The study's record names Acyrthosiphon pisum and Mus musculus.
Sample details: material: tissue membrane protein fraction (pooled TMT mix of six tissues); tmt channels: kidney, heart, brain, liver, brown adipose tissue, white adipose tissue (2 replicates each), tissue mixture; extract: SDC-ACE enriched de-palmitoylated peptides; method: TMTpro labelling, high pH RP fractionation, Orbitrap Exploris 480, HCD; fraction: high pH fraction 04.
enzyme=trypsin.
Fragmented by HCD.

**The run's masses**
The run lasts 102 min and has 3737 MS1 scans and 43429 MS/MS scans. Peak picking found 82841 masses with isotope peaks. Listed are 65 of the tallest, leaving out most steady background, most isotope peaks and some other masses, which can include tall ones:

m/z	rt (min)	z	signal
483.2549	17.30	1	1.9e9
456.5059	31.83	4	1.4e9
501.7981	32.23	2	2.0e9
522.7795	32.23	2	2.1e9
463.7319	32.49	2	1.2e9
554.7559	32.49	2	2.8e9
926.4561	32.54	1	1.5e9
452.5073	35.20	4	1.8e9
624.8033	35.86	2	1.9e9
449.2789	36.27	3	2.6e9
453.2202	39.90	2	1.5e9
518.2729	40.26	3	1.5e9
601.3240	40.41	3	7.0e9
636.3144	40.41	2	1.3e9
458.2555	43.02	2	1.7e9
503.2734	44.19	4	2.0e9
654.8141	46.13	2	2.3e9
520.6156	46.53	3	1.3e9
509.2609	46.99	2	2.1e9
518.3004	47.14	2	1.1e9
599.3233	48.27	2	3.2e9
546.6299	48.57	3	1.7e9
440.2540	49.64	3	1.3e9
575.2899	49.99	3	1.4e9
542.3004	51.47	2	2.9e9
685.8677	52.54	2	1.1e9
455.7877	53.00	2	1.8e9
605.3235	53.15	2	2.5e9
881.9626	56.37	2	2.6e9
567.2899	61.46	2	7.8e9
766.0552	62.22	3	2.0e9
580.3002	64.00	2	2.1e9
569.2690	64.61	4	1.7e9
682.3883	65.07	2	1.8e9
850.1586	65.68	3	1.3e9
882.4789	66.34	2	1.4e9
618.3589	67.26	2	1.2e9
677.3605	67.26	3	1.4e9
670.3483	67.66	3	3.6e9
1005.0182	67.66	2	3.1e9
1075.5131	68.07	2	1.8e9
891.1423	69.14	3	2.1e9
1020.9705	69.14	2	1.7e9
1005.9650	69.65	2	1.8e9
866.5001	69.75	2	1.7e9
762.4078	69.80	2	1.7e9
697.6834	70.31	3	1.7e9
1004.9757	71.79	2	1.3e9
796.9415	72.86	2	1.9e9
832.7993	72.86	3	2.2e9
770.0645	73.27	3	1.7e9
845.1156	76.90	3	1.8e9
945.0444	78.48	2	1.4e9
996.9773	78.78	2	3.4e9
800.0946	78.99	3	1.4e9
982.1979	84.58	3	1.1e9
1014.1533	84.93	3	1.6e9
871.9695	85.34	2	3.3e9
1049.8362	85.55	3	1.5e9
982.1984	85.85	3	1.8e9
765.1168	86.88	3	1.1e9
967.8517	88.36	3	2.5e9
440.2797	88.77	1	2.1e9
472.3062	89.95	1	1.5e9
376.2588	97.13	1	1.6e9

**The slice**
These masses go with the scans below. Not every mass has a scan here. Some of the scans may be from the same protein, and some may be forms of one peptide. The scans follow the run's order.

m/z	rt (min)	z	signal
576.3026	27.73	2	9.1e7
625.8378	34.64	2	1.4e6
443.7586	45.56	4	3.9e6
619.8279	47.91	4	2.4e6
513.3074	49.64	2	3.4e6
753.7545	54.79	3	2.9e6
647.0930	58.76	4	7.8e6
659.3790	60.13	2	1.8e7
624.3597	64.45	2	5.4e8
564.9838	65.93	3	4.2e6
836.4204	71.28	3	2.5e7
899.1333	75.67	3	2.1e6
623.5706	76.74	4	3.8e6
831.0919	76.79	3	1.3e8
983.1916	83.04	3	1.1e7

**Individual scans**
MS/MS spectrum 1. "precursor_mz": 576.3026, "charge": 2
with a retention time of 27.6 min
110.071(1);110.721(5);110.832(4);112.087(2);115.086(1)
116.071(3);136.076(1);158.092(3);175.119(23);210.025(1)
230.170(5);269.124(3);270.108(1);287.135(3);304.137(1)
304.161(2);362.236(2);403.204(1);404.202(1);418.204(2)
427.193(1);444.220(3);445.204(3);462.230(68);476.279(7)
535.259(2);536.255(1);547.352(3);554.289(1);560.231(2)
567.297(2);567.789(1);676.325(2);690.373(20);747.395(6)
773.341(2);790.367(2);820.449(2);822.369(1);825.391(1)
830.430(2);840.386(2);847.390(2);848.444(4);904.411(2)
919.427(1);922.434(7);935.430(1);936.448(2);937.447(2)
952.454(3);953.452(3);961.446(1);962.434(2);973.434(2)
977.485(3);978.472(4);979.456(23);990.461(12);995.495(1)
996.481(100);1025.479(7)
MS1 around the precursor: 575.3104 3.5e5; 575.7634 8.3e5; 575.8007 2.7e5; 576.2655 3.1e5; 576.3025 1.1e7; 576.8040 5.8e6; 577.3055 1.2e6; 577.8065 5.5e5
Fragment assignments: {"y1 +R": 175.119, "y2 +E": 304.161, "y4 +GT": 462.230, "y6 +VD": 676.325, "y7 +N": 790.367, "b1 +[+304.2071]-G": 362.236, "b2 +N": 476.279, "b4 +VD": 690.373, "b5 +G": 747.395, "b6 +T": 848.444, "b7 +E": 977.485, "y1-17": 158.092, "y2-17": 287.135, "y4-18": 444.220, "y4-17": 445.204, "y5-17": 560.231, "y7-17": 773.341, "b6-18": 830.430, "a3": 547.352, "a6": 820.449, "precursor-18^2+": 567.297, "precursor-17^2+": 567.789, "immonium R-17": 112.087}
Candidates, best first:
  [+304.2071]-GNVDGTER | 99%
Source protein: Low-density lipoprotein receptor-related protein 2 (Lrp2, A2ARV4)

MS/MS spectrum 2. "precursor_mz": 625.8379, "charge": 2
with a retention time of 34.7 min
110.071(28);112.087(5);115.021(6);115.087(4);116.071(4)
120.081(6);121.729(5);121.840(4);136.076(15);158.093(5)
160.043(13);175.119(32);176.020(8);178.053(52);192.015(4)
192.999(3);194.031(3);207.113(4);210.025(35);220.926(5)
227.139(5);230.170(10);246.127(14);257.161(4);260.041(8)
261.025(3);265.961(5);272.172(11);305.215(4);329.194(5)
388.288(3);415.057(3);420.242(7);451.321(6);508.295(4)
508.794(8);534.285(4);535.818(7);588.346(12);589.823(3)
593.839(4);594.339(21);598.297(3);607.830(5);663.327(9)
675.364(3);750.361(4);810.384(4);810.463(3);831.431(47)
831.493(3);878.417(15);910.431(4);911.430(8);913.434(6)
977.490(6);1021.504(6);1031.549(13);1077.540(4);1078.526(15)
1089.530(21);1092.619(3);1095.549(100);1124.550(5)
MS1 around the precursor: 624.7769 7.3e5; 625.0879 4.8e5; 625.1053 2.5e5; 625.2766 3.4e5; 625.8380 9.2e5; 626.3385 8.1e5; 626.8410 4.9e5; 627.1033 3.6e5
Fragment assignments: {"y1 +R": 175.119, "y5": 588.346, "y8 +GGE": 831.431, "b1 +[+304.2071]-D": 420.242, "b3 +GG": 534.285, "b4 +E": 663.327, "b5 +S": 750.361, "b6 +Q": 878.417, "b7 +V": 977.490, "y1-17": 158.093, "y2-17": 257.161, "immonium R-17": 112.087, "cleaved tag": 305.215}
Candidates, best first:
  [+304.2071]-DGGESQVVR | 99%
Source protein: Low-density lipoprotein receptor-related protein 2 (Lrp2, A2ARV4)

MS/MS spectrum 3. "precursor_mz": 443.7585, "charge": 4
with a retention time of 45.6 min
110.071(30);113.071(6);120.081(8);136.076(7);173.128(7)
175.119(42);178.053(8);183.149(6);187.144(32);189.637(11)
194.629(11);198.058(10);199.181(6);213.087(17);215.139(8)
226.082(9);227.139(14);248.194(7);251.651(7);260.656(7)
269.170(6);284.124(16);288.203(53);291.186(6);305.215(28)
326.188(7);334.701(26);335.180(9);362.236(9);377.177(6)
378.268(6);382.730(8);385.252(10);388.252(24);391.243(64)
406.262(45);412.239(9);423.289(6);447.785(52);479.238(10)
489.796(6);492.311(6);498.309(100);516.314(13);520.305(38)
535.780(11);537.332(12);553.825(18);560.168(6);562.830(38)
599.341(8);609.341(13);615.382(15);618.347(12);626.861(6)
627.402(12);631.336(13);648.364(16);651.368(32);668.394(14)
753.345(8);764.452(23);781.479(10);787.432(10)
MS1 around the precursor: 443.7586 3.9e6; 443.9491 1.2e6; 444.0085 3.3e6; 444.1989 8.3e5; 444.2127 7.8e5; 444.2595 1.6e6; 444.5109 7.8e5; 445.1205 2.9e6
Fragment assignments: {"y1 +R": 175.119, "y2 +L": 288.203, "y4^2+ +HR": 291.186, "y5 +S": 668.394, "y5^2+": 334.701, "y6 +I": 781.479, "y6^2+": 391.243, "y7^2+ +I": 447.785, "y8^2+ +T": 498.309, "y9^2+ +E": 562.830, "y10^2+ +Q": 626.861, "b1 +[+304.2071]-T": 406.262, "b2 +N": 520.305, "b3 +Q": 648.364, "y5-17": 651.368, "y5-17^2+": 326.188, "y6-17": 764.452, "y6-17^2+": 382.730, "y8-17^2+": 489.796, "y9-18^2+": 553.825, "y10-17^2+": 618.347, "b3-17": 631.336, "a1": 378.268, "a2": 492.311, "int. TI-28": 187.144, "int. TI": 215.139, "immonium H": 110.071, "cleaved tag": 305.215}
Candidates, best first:
  [+304.2071]-TNQETIISHRLR | 99%
Source protein: Low-density lipoprotein receptor-related protein 2 (Lrp2, A2ARV4)

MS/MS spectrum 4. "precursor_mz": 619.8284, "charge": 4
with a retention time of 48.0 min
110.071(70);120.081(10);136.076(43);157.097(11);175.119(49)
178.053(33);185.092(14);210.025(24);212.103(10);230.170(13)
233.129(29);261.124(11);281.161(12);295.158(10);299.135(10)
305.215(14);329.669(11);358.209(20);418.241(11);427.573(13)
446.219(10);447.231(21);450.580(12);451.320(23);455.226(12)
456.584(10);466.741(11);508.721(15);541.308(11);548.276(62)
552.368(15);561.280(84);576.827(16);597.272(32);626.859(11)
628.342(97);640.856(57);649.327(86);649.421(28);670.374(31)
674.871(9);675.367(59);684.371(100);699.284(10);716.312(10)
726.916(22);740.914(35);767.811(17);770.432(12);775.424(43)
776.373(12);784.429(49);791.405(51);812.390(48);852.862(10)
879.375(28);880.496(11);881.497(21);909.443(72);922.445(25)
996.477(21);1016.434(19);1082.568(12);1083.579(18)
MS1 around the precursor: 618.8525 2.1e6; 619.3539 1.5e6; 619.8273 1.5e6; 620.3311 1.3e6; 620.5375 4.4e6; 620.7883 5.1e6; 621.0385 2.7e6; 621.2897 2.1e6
Fragment assignments: {"y1 +R": 175.119, "y4 +SAN": 447.231, "y5 +T": 548.276, "y6 +T": 649.327, "y7 +Y": 812.390, "y8 +P": 909.443, "y8^2+": 455.226, "y9 +S": 996.477, "b7^2+": 541.308, "b8^2+ +A": 576.827, "b9^2+ +Q": 640.856, "b9^3+": 427.573, "b10^2+ +S": 684.371, "b10^3+": 456.584, "b11^2+ +L": 740.914, "b12^2+ +S": 784.429, "y8-18^2+": 446.219, "b10-18^2+": 675.367, "b12-18^2+": 775.424, "int. SP-28": 157.097, "int. SP": 185.092, "int. PY-28": 233.129, "int. PY": 261.124, "immonium H": 110.071, "immonium Y": 136.076, "cleaved tag": 305.215}
Candidates, best first:
  [+304.2071]-GHLSRPEAQSLSPYTTSANR | 99%
Source protein: Metastasis-associated protein MTA2 (Mta2, Q9R190)

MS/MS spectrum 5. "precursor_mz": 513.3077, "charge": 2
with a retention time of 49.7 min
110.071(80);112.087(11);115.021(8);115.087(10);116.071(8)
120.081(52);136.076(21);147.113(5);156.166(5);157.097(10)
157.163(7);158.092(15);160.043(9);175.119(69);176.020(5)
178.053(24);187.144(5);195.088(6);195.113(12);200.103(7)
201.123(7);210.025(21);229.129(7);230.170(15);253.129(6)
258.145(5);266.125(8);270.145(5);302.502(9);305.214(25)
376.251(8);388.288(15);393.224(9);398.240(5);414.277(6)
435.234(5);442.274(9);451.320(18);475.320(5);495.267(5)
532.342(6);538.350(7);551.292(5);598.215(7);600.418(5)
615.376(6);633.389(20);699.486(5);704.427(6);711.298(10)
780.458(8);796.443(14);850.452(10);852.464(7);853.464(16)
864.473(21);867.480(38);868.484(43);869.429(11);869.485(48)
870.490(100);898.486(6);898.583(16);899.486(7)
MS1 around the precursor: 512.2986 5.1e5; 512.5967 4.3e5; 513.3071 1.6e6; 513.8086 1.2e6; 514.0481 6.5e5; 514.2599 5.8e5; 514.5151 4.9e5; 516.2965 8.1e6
Fragment assignments: {"y1 +R": 175.119, "y3 +FA": 393.224, "y5 +GT": 551.292, "b1 +[+304.2071]-A": 376.251, "b2 +V": 475.320, "b3 +G": 532.342, "b4 +T": 633.389, "b5 +F": 780.458, "y1-17": 158.092, "y2-17": 229.129, "b4-18": 615.376, "int. VGT": 258.145, "immonium R-17": 112.087, "immonium F": 120.081, "cleaved tag": 305.214}
Candidates, best first:
  [+304.2071]-AVGTFAR | 98%
Source protein: Metastasis-associated protein MTA2 (Mta2, Q9R190) (or a close relative)

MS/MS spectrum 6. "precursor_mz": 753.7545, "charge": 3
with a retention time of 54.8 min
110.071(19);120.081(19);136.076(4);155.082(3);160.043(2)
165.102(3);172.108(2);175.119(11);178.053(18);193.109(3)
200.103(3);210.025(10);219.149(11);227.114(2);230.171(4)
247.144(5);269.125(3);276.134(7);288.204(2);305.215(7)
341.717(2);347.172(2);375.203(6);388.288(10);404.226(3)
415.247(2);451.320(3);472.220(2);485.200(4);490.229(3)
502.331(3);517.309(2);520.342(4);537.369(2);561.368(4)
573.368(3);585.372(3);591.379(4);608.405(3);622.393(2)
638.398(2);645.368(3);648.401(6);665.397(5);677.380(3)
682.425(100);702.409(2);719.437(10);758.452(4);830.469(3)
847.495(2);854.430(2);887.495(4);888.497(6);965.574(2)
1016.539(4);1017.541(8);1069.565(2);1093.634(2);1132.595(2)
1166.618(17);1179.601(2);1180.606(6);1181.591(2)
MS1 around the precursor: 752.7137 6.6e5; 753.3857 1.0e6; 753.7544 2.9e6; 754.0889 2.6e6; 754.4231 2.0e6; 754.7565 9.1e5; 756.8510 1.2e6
Fragment assignments: {"y1 +R": 175.119, "y2 +I": 288.204, "y5 +PTV": 585.372, "y6 +P": 682.425, "y6^2+": 341.717, "y10": 1069.565, "y11 +P": 1166.618, "b2 +VF": 247.144, "b3 +Q": 375.203, "b6 +ASK[+304.2071]": 965.574, "b7 +Q": 1093.634, "y6-17": 665.397, "a2": 219.149, "int. PG": 155.082, "int. QA-28": 172.108, "int. QA": 200.103, "int. PGN": 269.125, "int. FQ": 276.134, "int. FQA": 347.172, "int. PGNTD": 485.200, "int. SK[+304.2071]-18": 502.331, "int. SK[+304.2071]": 520.342, "int. K[+304.2071]Q": 561.368, "int. ASK[+304.2071]-18": 573.368, "int. ASK[+304.2071]": 591.379, "int. SK[+304.2071]Q": 648.401, "int. QASK[+304.2071]": 719.437, "immonium F": 120.081, "cleaved tag": 305.215}
Candidates, best first:
  VFQASK[+304.2071]QPGNTDPPTVIR | 99%
Source protein: Low-density lipoprotein receptor-related protein 2 (Lrp2, A2ARV4)

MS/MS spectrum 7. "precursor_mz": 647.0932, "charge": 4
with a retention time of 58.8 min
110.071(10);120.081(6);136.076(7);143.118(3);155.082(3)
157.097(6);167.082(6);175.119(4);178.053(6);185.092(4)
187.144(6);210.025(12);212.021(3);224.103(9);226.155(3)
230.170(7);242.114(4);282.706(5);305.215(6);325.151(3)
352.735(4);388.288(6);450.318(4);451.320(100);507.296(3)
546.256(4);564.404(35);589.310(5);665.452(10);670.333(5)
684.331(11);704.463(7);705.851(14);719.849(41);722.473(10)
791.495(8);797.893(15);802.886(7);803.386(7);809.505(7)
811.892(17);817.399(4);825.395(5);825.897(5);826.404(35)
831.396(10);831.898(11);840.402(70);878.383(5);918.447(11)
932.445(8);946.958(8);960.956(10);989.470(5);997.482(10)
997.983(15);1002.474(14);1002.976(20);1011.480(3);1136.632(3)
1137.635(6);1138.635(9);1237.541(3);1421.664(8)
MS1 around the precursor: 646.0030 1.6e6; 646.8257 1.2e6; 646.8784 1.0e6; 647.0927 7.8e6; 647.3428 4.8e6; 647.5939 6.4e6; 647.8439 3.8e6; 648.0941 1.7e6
Fragment assignments: {"y1 +K[+304.2071]": 451.320, "y2 +L": 564.404, "y2^2+": 282.706, "y3 +T": 665.452, "y4 +G": 722.473, "y5 +S": 809.505, "b5": 589.310, "b7 +C[+57.0215]E": 878.383, "b9^2+ +GR": 546.256, "b11^2+ +YL": 684.331, "b12^2+ +A": 719.849, "b14^2+ +PS": 811.892, "b15^2+ +G": 840.402, "b17^2+ +PS": 932.445, "b18^2+ +G": 960.956, "b19^2+ +T": 1011.480, "y4-18": 704.463, "y4-18^2+": 352.735, "y5-18": 791.495, "b10-17": 1237.541, "b12-17": 1421.664, "b14-18^2+": 802.886, "b14-17^2+": 803.386, "b15-18^2+": 831.396, "b19-18^2+": 1002.474, "a2": 143.118, "int. GP": 155.082, "int. PS-28": 157.097, "int. PS-18": 167.082, "int. PS": 185.092, "int. PSG-18": 224.103, "int. PSG": 242.114, "immonium F": 120.081, "immonium Y": 136.076, "cleaved tag": 305.215, "b15-18^2+ isotope": 831.898, "b19-18^2+ isotope": 1002.976}
Candidates, best first:
  VAFRDC[+57.0215]EGRYLAPSGPSGTLK[+304.2071] | 99%
Source protein: Fascin (Fscn1, Q61553)

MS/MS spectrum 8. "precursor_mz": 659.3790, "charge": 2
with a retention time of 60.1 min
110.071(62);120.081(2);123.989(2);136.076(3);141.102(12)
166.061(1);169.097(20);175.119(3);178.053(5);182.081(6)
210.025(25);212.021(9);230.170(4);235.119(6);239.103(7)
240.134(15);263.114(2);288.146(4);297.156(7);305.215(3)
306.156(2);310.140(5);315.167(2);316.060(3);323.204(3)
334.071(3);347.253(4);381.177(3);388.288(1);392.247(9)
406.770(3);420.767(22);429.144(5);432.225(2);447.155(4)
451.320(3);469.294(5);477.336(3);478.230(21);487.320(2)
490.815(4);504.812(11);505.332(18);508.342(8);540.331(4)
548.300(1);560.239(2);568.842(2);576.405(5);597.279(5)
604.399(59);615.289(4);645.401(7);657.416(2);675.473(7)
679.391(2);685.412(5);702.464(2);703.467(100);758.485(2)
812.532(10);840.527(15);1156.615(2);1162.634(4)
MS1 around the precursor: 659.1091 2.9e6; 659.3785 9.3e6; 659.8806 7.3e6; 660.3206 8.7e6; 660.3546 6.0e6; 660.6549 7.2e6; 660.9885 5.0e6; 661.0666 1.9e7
Fragment assignments: {"y1 +Y": 182.081, "y2 +G": 239.103, "y3 +A": 310.140, "y4 +A": 381.177, "y5 +P": 478.230, "y6 +H": 615.289, "b1 +[+304.2071]-S": 392.247, "b2 +I": 505.332, "b3 +V": 604.399, "b4 +V": 703.467, "b5 +H": 840.527, "b5^2+": 420.767, "b6^2+ +P": 469.294, "b7^2+ +A": 504.812, "b8^2+ +A": 540.331, "b9^2+ +G": 568.842, "b2-18": 487.320, "a2": 477.336, "a3": 576.405, "a4": 675.473, "a5": 812.532, "int. PA-28": 141.102, "int. PA": 169.097, "int. HP": 235.119, "int. PAA": 240.134, "int. PAAG": 297.156, "int. HPA": 306.156, "immonium H": 110.071, "immonium Y": 136.076, "cleaved tag": 305.215}
Candidates, best first:
  [+304.2071]-SIVVHPAAGY | 99%
Source protein: Low-density lipoprotein receptor-related protein 2 (Lrp2, A2ARV4)

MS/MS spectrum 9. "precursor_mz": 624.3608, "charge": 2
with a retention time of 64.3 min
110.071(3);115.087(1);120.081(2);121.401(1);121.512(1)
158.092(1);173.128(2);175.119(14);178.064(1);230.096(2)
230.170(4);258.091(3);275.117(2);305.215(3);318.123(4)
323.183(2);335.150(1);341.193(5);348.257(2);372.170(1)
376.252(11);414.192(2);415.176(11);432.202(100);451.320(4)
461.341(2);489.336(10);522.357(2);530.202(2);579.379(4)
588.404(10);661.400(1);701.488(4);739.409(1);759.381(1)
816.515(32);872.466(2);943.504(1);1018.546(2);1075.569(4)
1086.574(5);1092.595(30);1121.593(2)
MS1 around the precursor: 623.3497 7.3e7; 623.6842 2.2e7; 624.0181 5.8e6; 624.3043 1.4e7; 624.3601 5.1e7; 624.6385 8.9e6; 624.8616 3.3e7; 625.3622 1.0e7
Fragment assignments: {"y1 +R": 175.119, "y2 +C[+57.0215]": 335.150, "y3 +P": 432.202, "y6 +VLD": 759.381, "y7 +I": 872.466, "b1 +[+304.2071]-A": 376.252, "b2 +I": 489.336, "b3 +V": 588.404, "b4 +L": 701.488, "b5 +D": 816.515, "y1-17": 158.092, "y2-17": 318.123, "y3-18": 414.192, "y3-17": 415.176, "y4-17": 530.202, "a1": 348.257, "a2": 461.341, "int. PC[+57.0215]-28": 230.096, "int. PC[+57.0215]": 258.091, "cleaved tag": 305.215}
Candidates, best first:
  [+304.2071]-AIVLDPC[+57.0215]R | 99%
Source protein: Low-density lipoprotein receptor-related protein 2 (Lrp2, A2ARV4)

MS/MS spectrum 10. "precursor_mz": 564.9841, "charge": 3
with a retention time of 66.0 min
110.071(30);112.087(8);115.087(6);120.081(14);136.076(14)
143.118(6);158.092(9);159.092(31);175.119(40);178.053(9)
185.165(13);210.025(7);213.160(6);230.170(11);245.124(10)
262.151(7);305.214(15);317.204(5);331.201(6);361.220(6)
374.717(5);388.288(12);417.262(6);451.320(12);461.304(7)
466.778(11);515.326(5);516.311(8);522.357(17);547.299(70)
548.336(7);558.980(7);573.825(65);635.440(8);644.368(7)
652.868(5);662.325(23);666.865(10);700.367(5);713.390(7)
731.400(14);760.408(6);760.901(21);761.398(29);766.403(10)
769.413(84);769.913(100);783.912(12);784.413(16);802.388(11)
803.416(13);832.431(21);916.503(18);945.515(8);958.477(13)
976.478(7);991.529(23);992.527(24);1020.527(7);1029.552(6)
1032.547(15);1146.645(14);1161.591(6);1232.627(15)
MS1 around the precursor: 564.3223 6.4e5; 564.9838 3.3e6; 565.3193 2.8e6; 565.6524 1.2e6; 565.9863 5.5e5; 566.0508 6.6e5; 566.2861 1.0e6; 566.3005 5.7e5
Fragment assignments: {"y1 +R": 175.119, "y2 +S": 262.151, "y3 +V": 361.220, "y4 +W": 547.299, "y5 +D": 662.325, "y6 +V": 761.398, "y7 +A": 832.431, "y8 +L": 945.515, "y9 +S": 1032.547, "y10 +E": 1161.591, "y11 +A": 1232.627, "b3^2+ +[+304.2071]-RAE": 331.201, "b4^2+ +S": 374.717, "b6^2+ +LA": 466.778, "b7^2+ +V": 516.311, "b8 +D": 1146.645, "b8^2+": 573.825, "b9^2+ +W": 666.865, "y1-17": 158.092, "y2-17": 245.124, "b2-17": 515.326, "b3-17": 644.368, "b4-17": 731.400, "precursor-18^3+": 558.980, "immonium R-17": 112.087, "immonium W": 159.092, "cleaved tag": 305.214}
Candidates, best first:
  [+304.2071]-RAESLAVDWVSR | 99%
Source protein: Low-density lipoprotein receptor-related protein 2 (Lrp2, A2ARV4)

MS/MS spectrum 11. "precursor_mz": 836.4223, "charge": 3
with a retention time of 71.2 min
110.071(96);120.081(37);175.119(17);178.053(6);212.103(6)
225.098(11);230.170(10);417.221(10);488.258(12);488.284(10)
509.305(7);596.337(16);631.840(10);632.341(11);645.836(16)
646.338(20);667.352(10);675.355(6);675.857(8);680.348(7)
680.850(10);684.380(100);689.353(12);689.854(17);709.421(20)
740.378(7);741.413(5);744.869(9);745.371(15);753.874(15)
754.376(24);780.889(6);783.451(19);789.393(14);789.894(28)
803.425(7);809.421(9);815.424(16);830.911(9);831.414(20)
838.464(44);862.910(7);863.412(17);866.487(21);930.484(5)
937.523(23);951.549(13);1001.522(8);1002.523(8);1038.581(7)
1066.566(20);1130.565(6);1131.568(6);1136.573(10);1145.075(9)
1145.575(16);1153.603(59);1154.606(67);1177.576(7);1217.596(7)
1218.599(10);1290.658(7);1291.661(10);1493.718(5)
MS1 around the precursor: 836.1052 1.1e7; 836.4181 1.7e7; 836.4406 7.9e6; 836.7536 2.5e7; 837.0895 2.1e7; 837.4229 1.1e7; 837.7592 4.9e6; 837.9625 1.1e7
Fragment assignments: {"y1 +R": 175.119, "y4 +GQG": 417.221, "y5 +A": 488.258, "y7 +PV": 684.380, "y8 +V": 783.451, "y9 +M[+15.9949]": 930.484, "y10 +A": 1001.522, "y11 +E": 1130.565, "y12 +S": 1217.596, "b2 +[+304.2071]-GF": 509.305, "b3 +S": 596.337, "b4 +L": 709.421, "b5 +E": 838.464, "b6 +L": 951.549, "b7 +S": 1038.581, "b8 +D": 1153.603, "b9 +H": 1290.658, "b9^2+": 645.836, "b10^2+ +S": 689.353, "b11^2+ +E": 753.874, "b12^2+ +A": 789.393, "b13^2+ +M[+15.9949]": 862.910, "y7-17": 667.352, "y9-64": 866.487, "y10-64": 937.523, "y11-64": 1066.566, "b10-18^2+": 680.348, "b11-18^2+": 744.869, "int. HS": 225.098, "immonium H": 110.071, "immonium F": 120.081, "b9^2+ isotope": 646.338, "b10-18^2+ isotope": 680.850, "b10^2+ isotope": 689.854, "b11-18^2+ isotope": 745.371, "b11^2+ isotope": 754.376, "y10 isotope": 1002.523, "y11 isotope": 1131.568, "b8 isotope": 1154.606, "y12 isotope": 1218.599, "b9 isotope": 1291.661}
Candidates, best first:
  [+304.2071]-GFSLELSDHSEAM[+15.9949]VPVAGQGR | 99%
Source protein: Low-density lipoprotein receptor-related protein 2 (Lrp2, A2ARV4)

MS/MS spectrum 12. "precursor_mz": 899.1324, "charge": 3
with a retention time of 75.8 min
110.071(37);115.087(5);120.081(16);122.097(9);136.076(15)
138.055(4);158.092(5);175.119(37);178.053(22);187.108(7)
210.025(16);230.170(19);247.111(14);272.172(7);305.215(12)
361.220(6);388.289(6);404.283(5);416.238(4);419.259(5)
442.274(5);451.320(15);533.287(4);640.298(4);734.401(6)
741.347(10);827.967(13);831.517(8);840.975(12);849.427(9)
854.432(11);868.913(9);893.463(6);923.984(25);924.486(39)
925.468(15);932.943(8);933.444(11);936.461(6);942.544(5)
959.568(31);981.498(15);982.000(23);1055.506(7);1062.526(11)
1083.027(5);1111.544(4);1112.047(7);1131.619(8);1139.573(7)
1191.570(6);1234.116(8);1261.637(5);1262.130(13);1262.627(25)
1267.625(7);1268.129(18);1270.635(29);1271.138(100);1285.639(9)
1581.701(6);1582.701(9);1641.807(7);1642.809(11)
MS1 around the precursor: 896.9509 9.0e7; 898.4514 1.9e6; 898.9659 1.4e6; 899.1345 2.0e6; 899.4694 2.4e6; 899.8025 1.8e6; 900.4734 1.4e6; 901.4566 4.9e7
Fragment assignments: {"y1 +R": 175.119, "y3 +SV": 361.220, "y7": 831.517, "y8 +Q": 959.568, "y10 +GD": 1131.619, "y16^2+": 923.984, "y17^2+ +D": 981.498, "b1 +[+304.2071]-N": 419.259, "b4 +LSD": 734.401, "b5 +D": 849.427, "b6 +S": 936.461, "b13^2+": 868.913, "b14^2+ +Q": 932.943, "b17^2+ +PFL": 1111.544, "y1-17": 158.092, "y8-17": 942.544, "precursor-17^3+": 893.463, "immonium F": 120.081, "cleaved tag": 305.215, "y16^2+ isotope": 924.486, "b14^2+ isotope": 933.444, "y17^2+ isotope": 982.000, "b17^2+ isotope": 1112.047}
Candidates, best first:
  [+304.2071]-NLSDDSVNC[+57.0215]VRGDQPFLISVR | 99%
Source protein: Low-density lipoprotein receptor-related protein 2 (Lrp2, A2ARV4)

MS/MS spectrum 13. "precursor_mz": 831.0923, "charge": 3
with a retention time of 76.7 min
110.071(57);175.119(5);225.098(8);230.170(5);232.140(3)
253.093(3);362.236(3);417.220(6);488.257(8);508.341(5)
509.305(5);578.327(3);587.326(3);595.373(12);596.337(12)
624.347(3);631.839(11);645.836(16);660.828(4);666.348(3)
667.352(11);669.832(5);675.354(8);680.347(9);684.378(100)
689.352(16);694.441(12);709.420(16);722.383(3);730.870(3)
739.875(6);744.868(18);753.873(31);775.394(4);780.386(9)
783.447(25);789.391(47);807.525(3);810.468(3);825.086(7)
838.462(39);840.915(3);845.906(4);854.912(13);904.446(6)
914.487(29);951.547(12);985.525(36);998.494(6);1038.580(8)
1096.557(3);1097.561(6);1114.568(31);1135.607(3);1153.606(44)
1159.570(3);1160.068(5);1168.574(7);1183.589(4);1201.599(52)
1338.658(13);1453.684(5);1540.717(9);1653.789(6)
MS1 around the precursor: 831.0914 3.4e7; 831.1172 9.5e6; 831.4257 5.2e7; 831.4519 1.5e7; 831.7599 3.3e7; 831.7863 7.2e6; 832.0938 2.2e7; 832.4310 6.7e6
Compared with scan 11, this peptide measures about 15.99 Da lighter. Recurring here: that scan's b10^2+, b11^2+, b12^2+, y1, y4, y5, y7 and y8. Moved by the same mass, divided by the ion's charge: that scan's b13^2+ to 854.912, y9 to 914.487, y10 to 985.525, y11 to 1114.568, y12 to 1201.599.
Fragment assignments: {"y1 +R": 175.119, "y2 +G": 232.140, "y4 +GQ": 417.220, "y5 +A": 488.257, "y6 +V": 587.326, "y7 +P": 684.378, "y8 +V": 783.447, "y9 +M": 914.487, "y10 +A": 985.525, "y11 +E": 1114.568, "y12 +S": 1201.599, "y13 +H": 1338.658, "y13^2+": 669.832, "y14 +D": 1453.684, "y15 +S": 1540.717, "y16 +L": 1653.789, "b1 +[+304.2071]-G": 362.236, "b2 +F": 509.305, "b3 +S": 596.337, "b4 +L": 709.420, "b5 +E": 838.462, "b6 +L": 951.547, "b7 +S": 1038.580, "b8 +D": 1153.606, "b9^2+ +H": 645.836, "b10^2+ +S": 689.352, "b11^2+ +E": 753.873, "b12^2+ +A": 789.391, "b13^2+ +M": 854.912, "b14^2+ +V": 904.446, "y7-17": 667.352, "y11-18": 1096.557, "y12-18": 1183.589, "y13-18^2+": 660.828, "b3-18": 578.327, "b10-18^2+": 680.347, "b11-18^2+": 744.868, "b12-18^2+": 780.386, "b13-18^2+": 845.906, "a5": 810.468, "precursor-18^3+": 825.086, "int. HS": 225.098, "int. DH": 253.093, "immonium H": 110.071}
Candidates, best first:
  [+304.2071]-GFSLELSDHSEAMVPVAGQGR | 99%
Source protein: Low-density lipoprotein receptor-related protein 2 (Lrp2, A2ARV4)

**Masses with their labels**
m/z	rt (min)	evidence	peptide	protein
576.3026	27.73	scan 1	[+304.2071]-GNVDGTER	Lrp2
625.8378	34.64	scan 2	[+304.2071]-DGGESQVVR	Lrp2
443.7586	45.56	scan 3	[+304.2071]-TNQETIISHRLR	Lrp2
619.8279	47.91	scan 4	[+304.2071]-GHLSRPEAQSLSPYTTSANR	Mta2
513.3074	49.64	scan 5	[+304.2071]-AVGTFAR	Mta2 (or a close relative)
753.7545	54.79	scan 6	VFQASK[+304.2071]QPGNTDPPTVIR	Lrp2
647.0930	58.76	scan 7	VAFRDC[+57.0215]EGRYLAPSGPSGTLK[+304.2071]	Fscn1
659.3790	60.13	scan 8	[+304.2071]-SIVVHPAAGY	Lrp2
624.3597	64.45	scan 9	[+304.2071]-AIVLDPC[+57.0215]R	Lrp2
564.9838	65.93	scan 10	[+304.2071]-RAESLAVDWVSR	Lrp2
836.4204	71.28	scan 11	[+304.2071]-GFSLELSDHSEAM[+15.9949]VPVAGQGR	Lrp2
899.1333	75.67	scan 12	[+304.2071]-NLSDDSVNC[+57.0215]VRGDQPFLISVR	Lrp2
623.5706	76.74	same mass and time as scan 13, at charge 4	[+304.2071]-GFSLELSDHSEAMVPVAGQGR	Lrp2
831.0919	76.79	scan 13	[+304.2071]-GFSLELSDHSEAMVPVAGQGR	Lrp2
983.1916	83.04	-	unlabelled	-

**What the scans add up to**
- Scans 1, 2, 3, 6, 8, 9, 10, 11, 12 and 13: 9 peptides of Low-density lipoprotein receptor-related protein 2 (Lrp2, A2ARV4). These scans cover residues 829-838, 1733-1753, 1947-1954, 2076-2096, 2265-2273, 2301-2318, 2512-2519 and 3261-3284 of its 4660 residues.
- Scans 4 and 5: 2 peptides of Metastasis-associated protein MTA2 (Mta2, Q9R190). These scans cover residues 199-205 and 424-443 of its 668 residues. 1 of the peptides could also come from a close relative.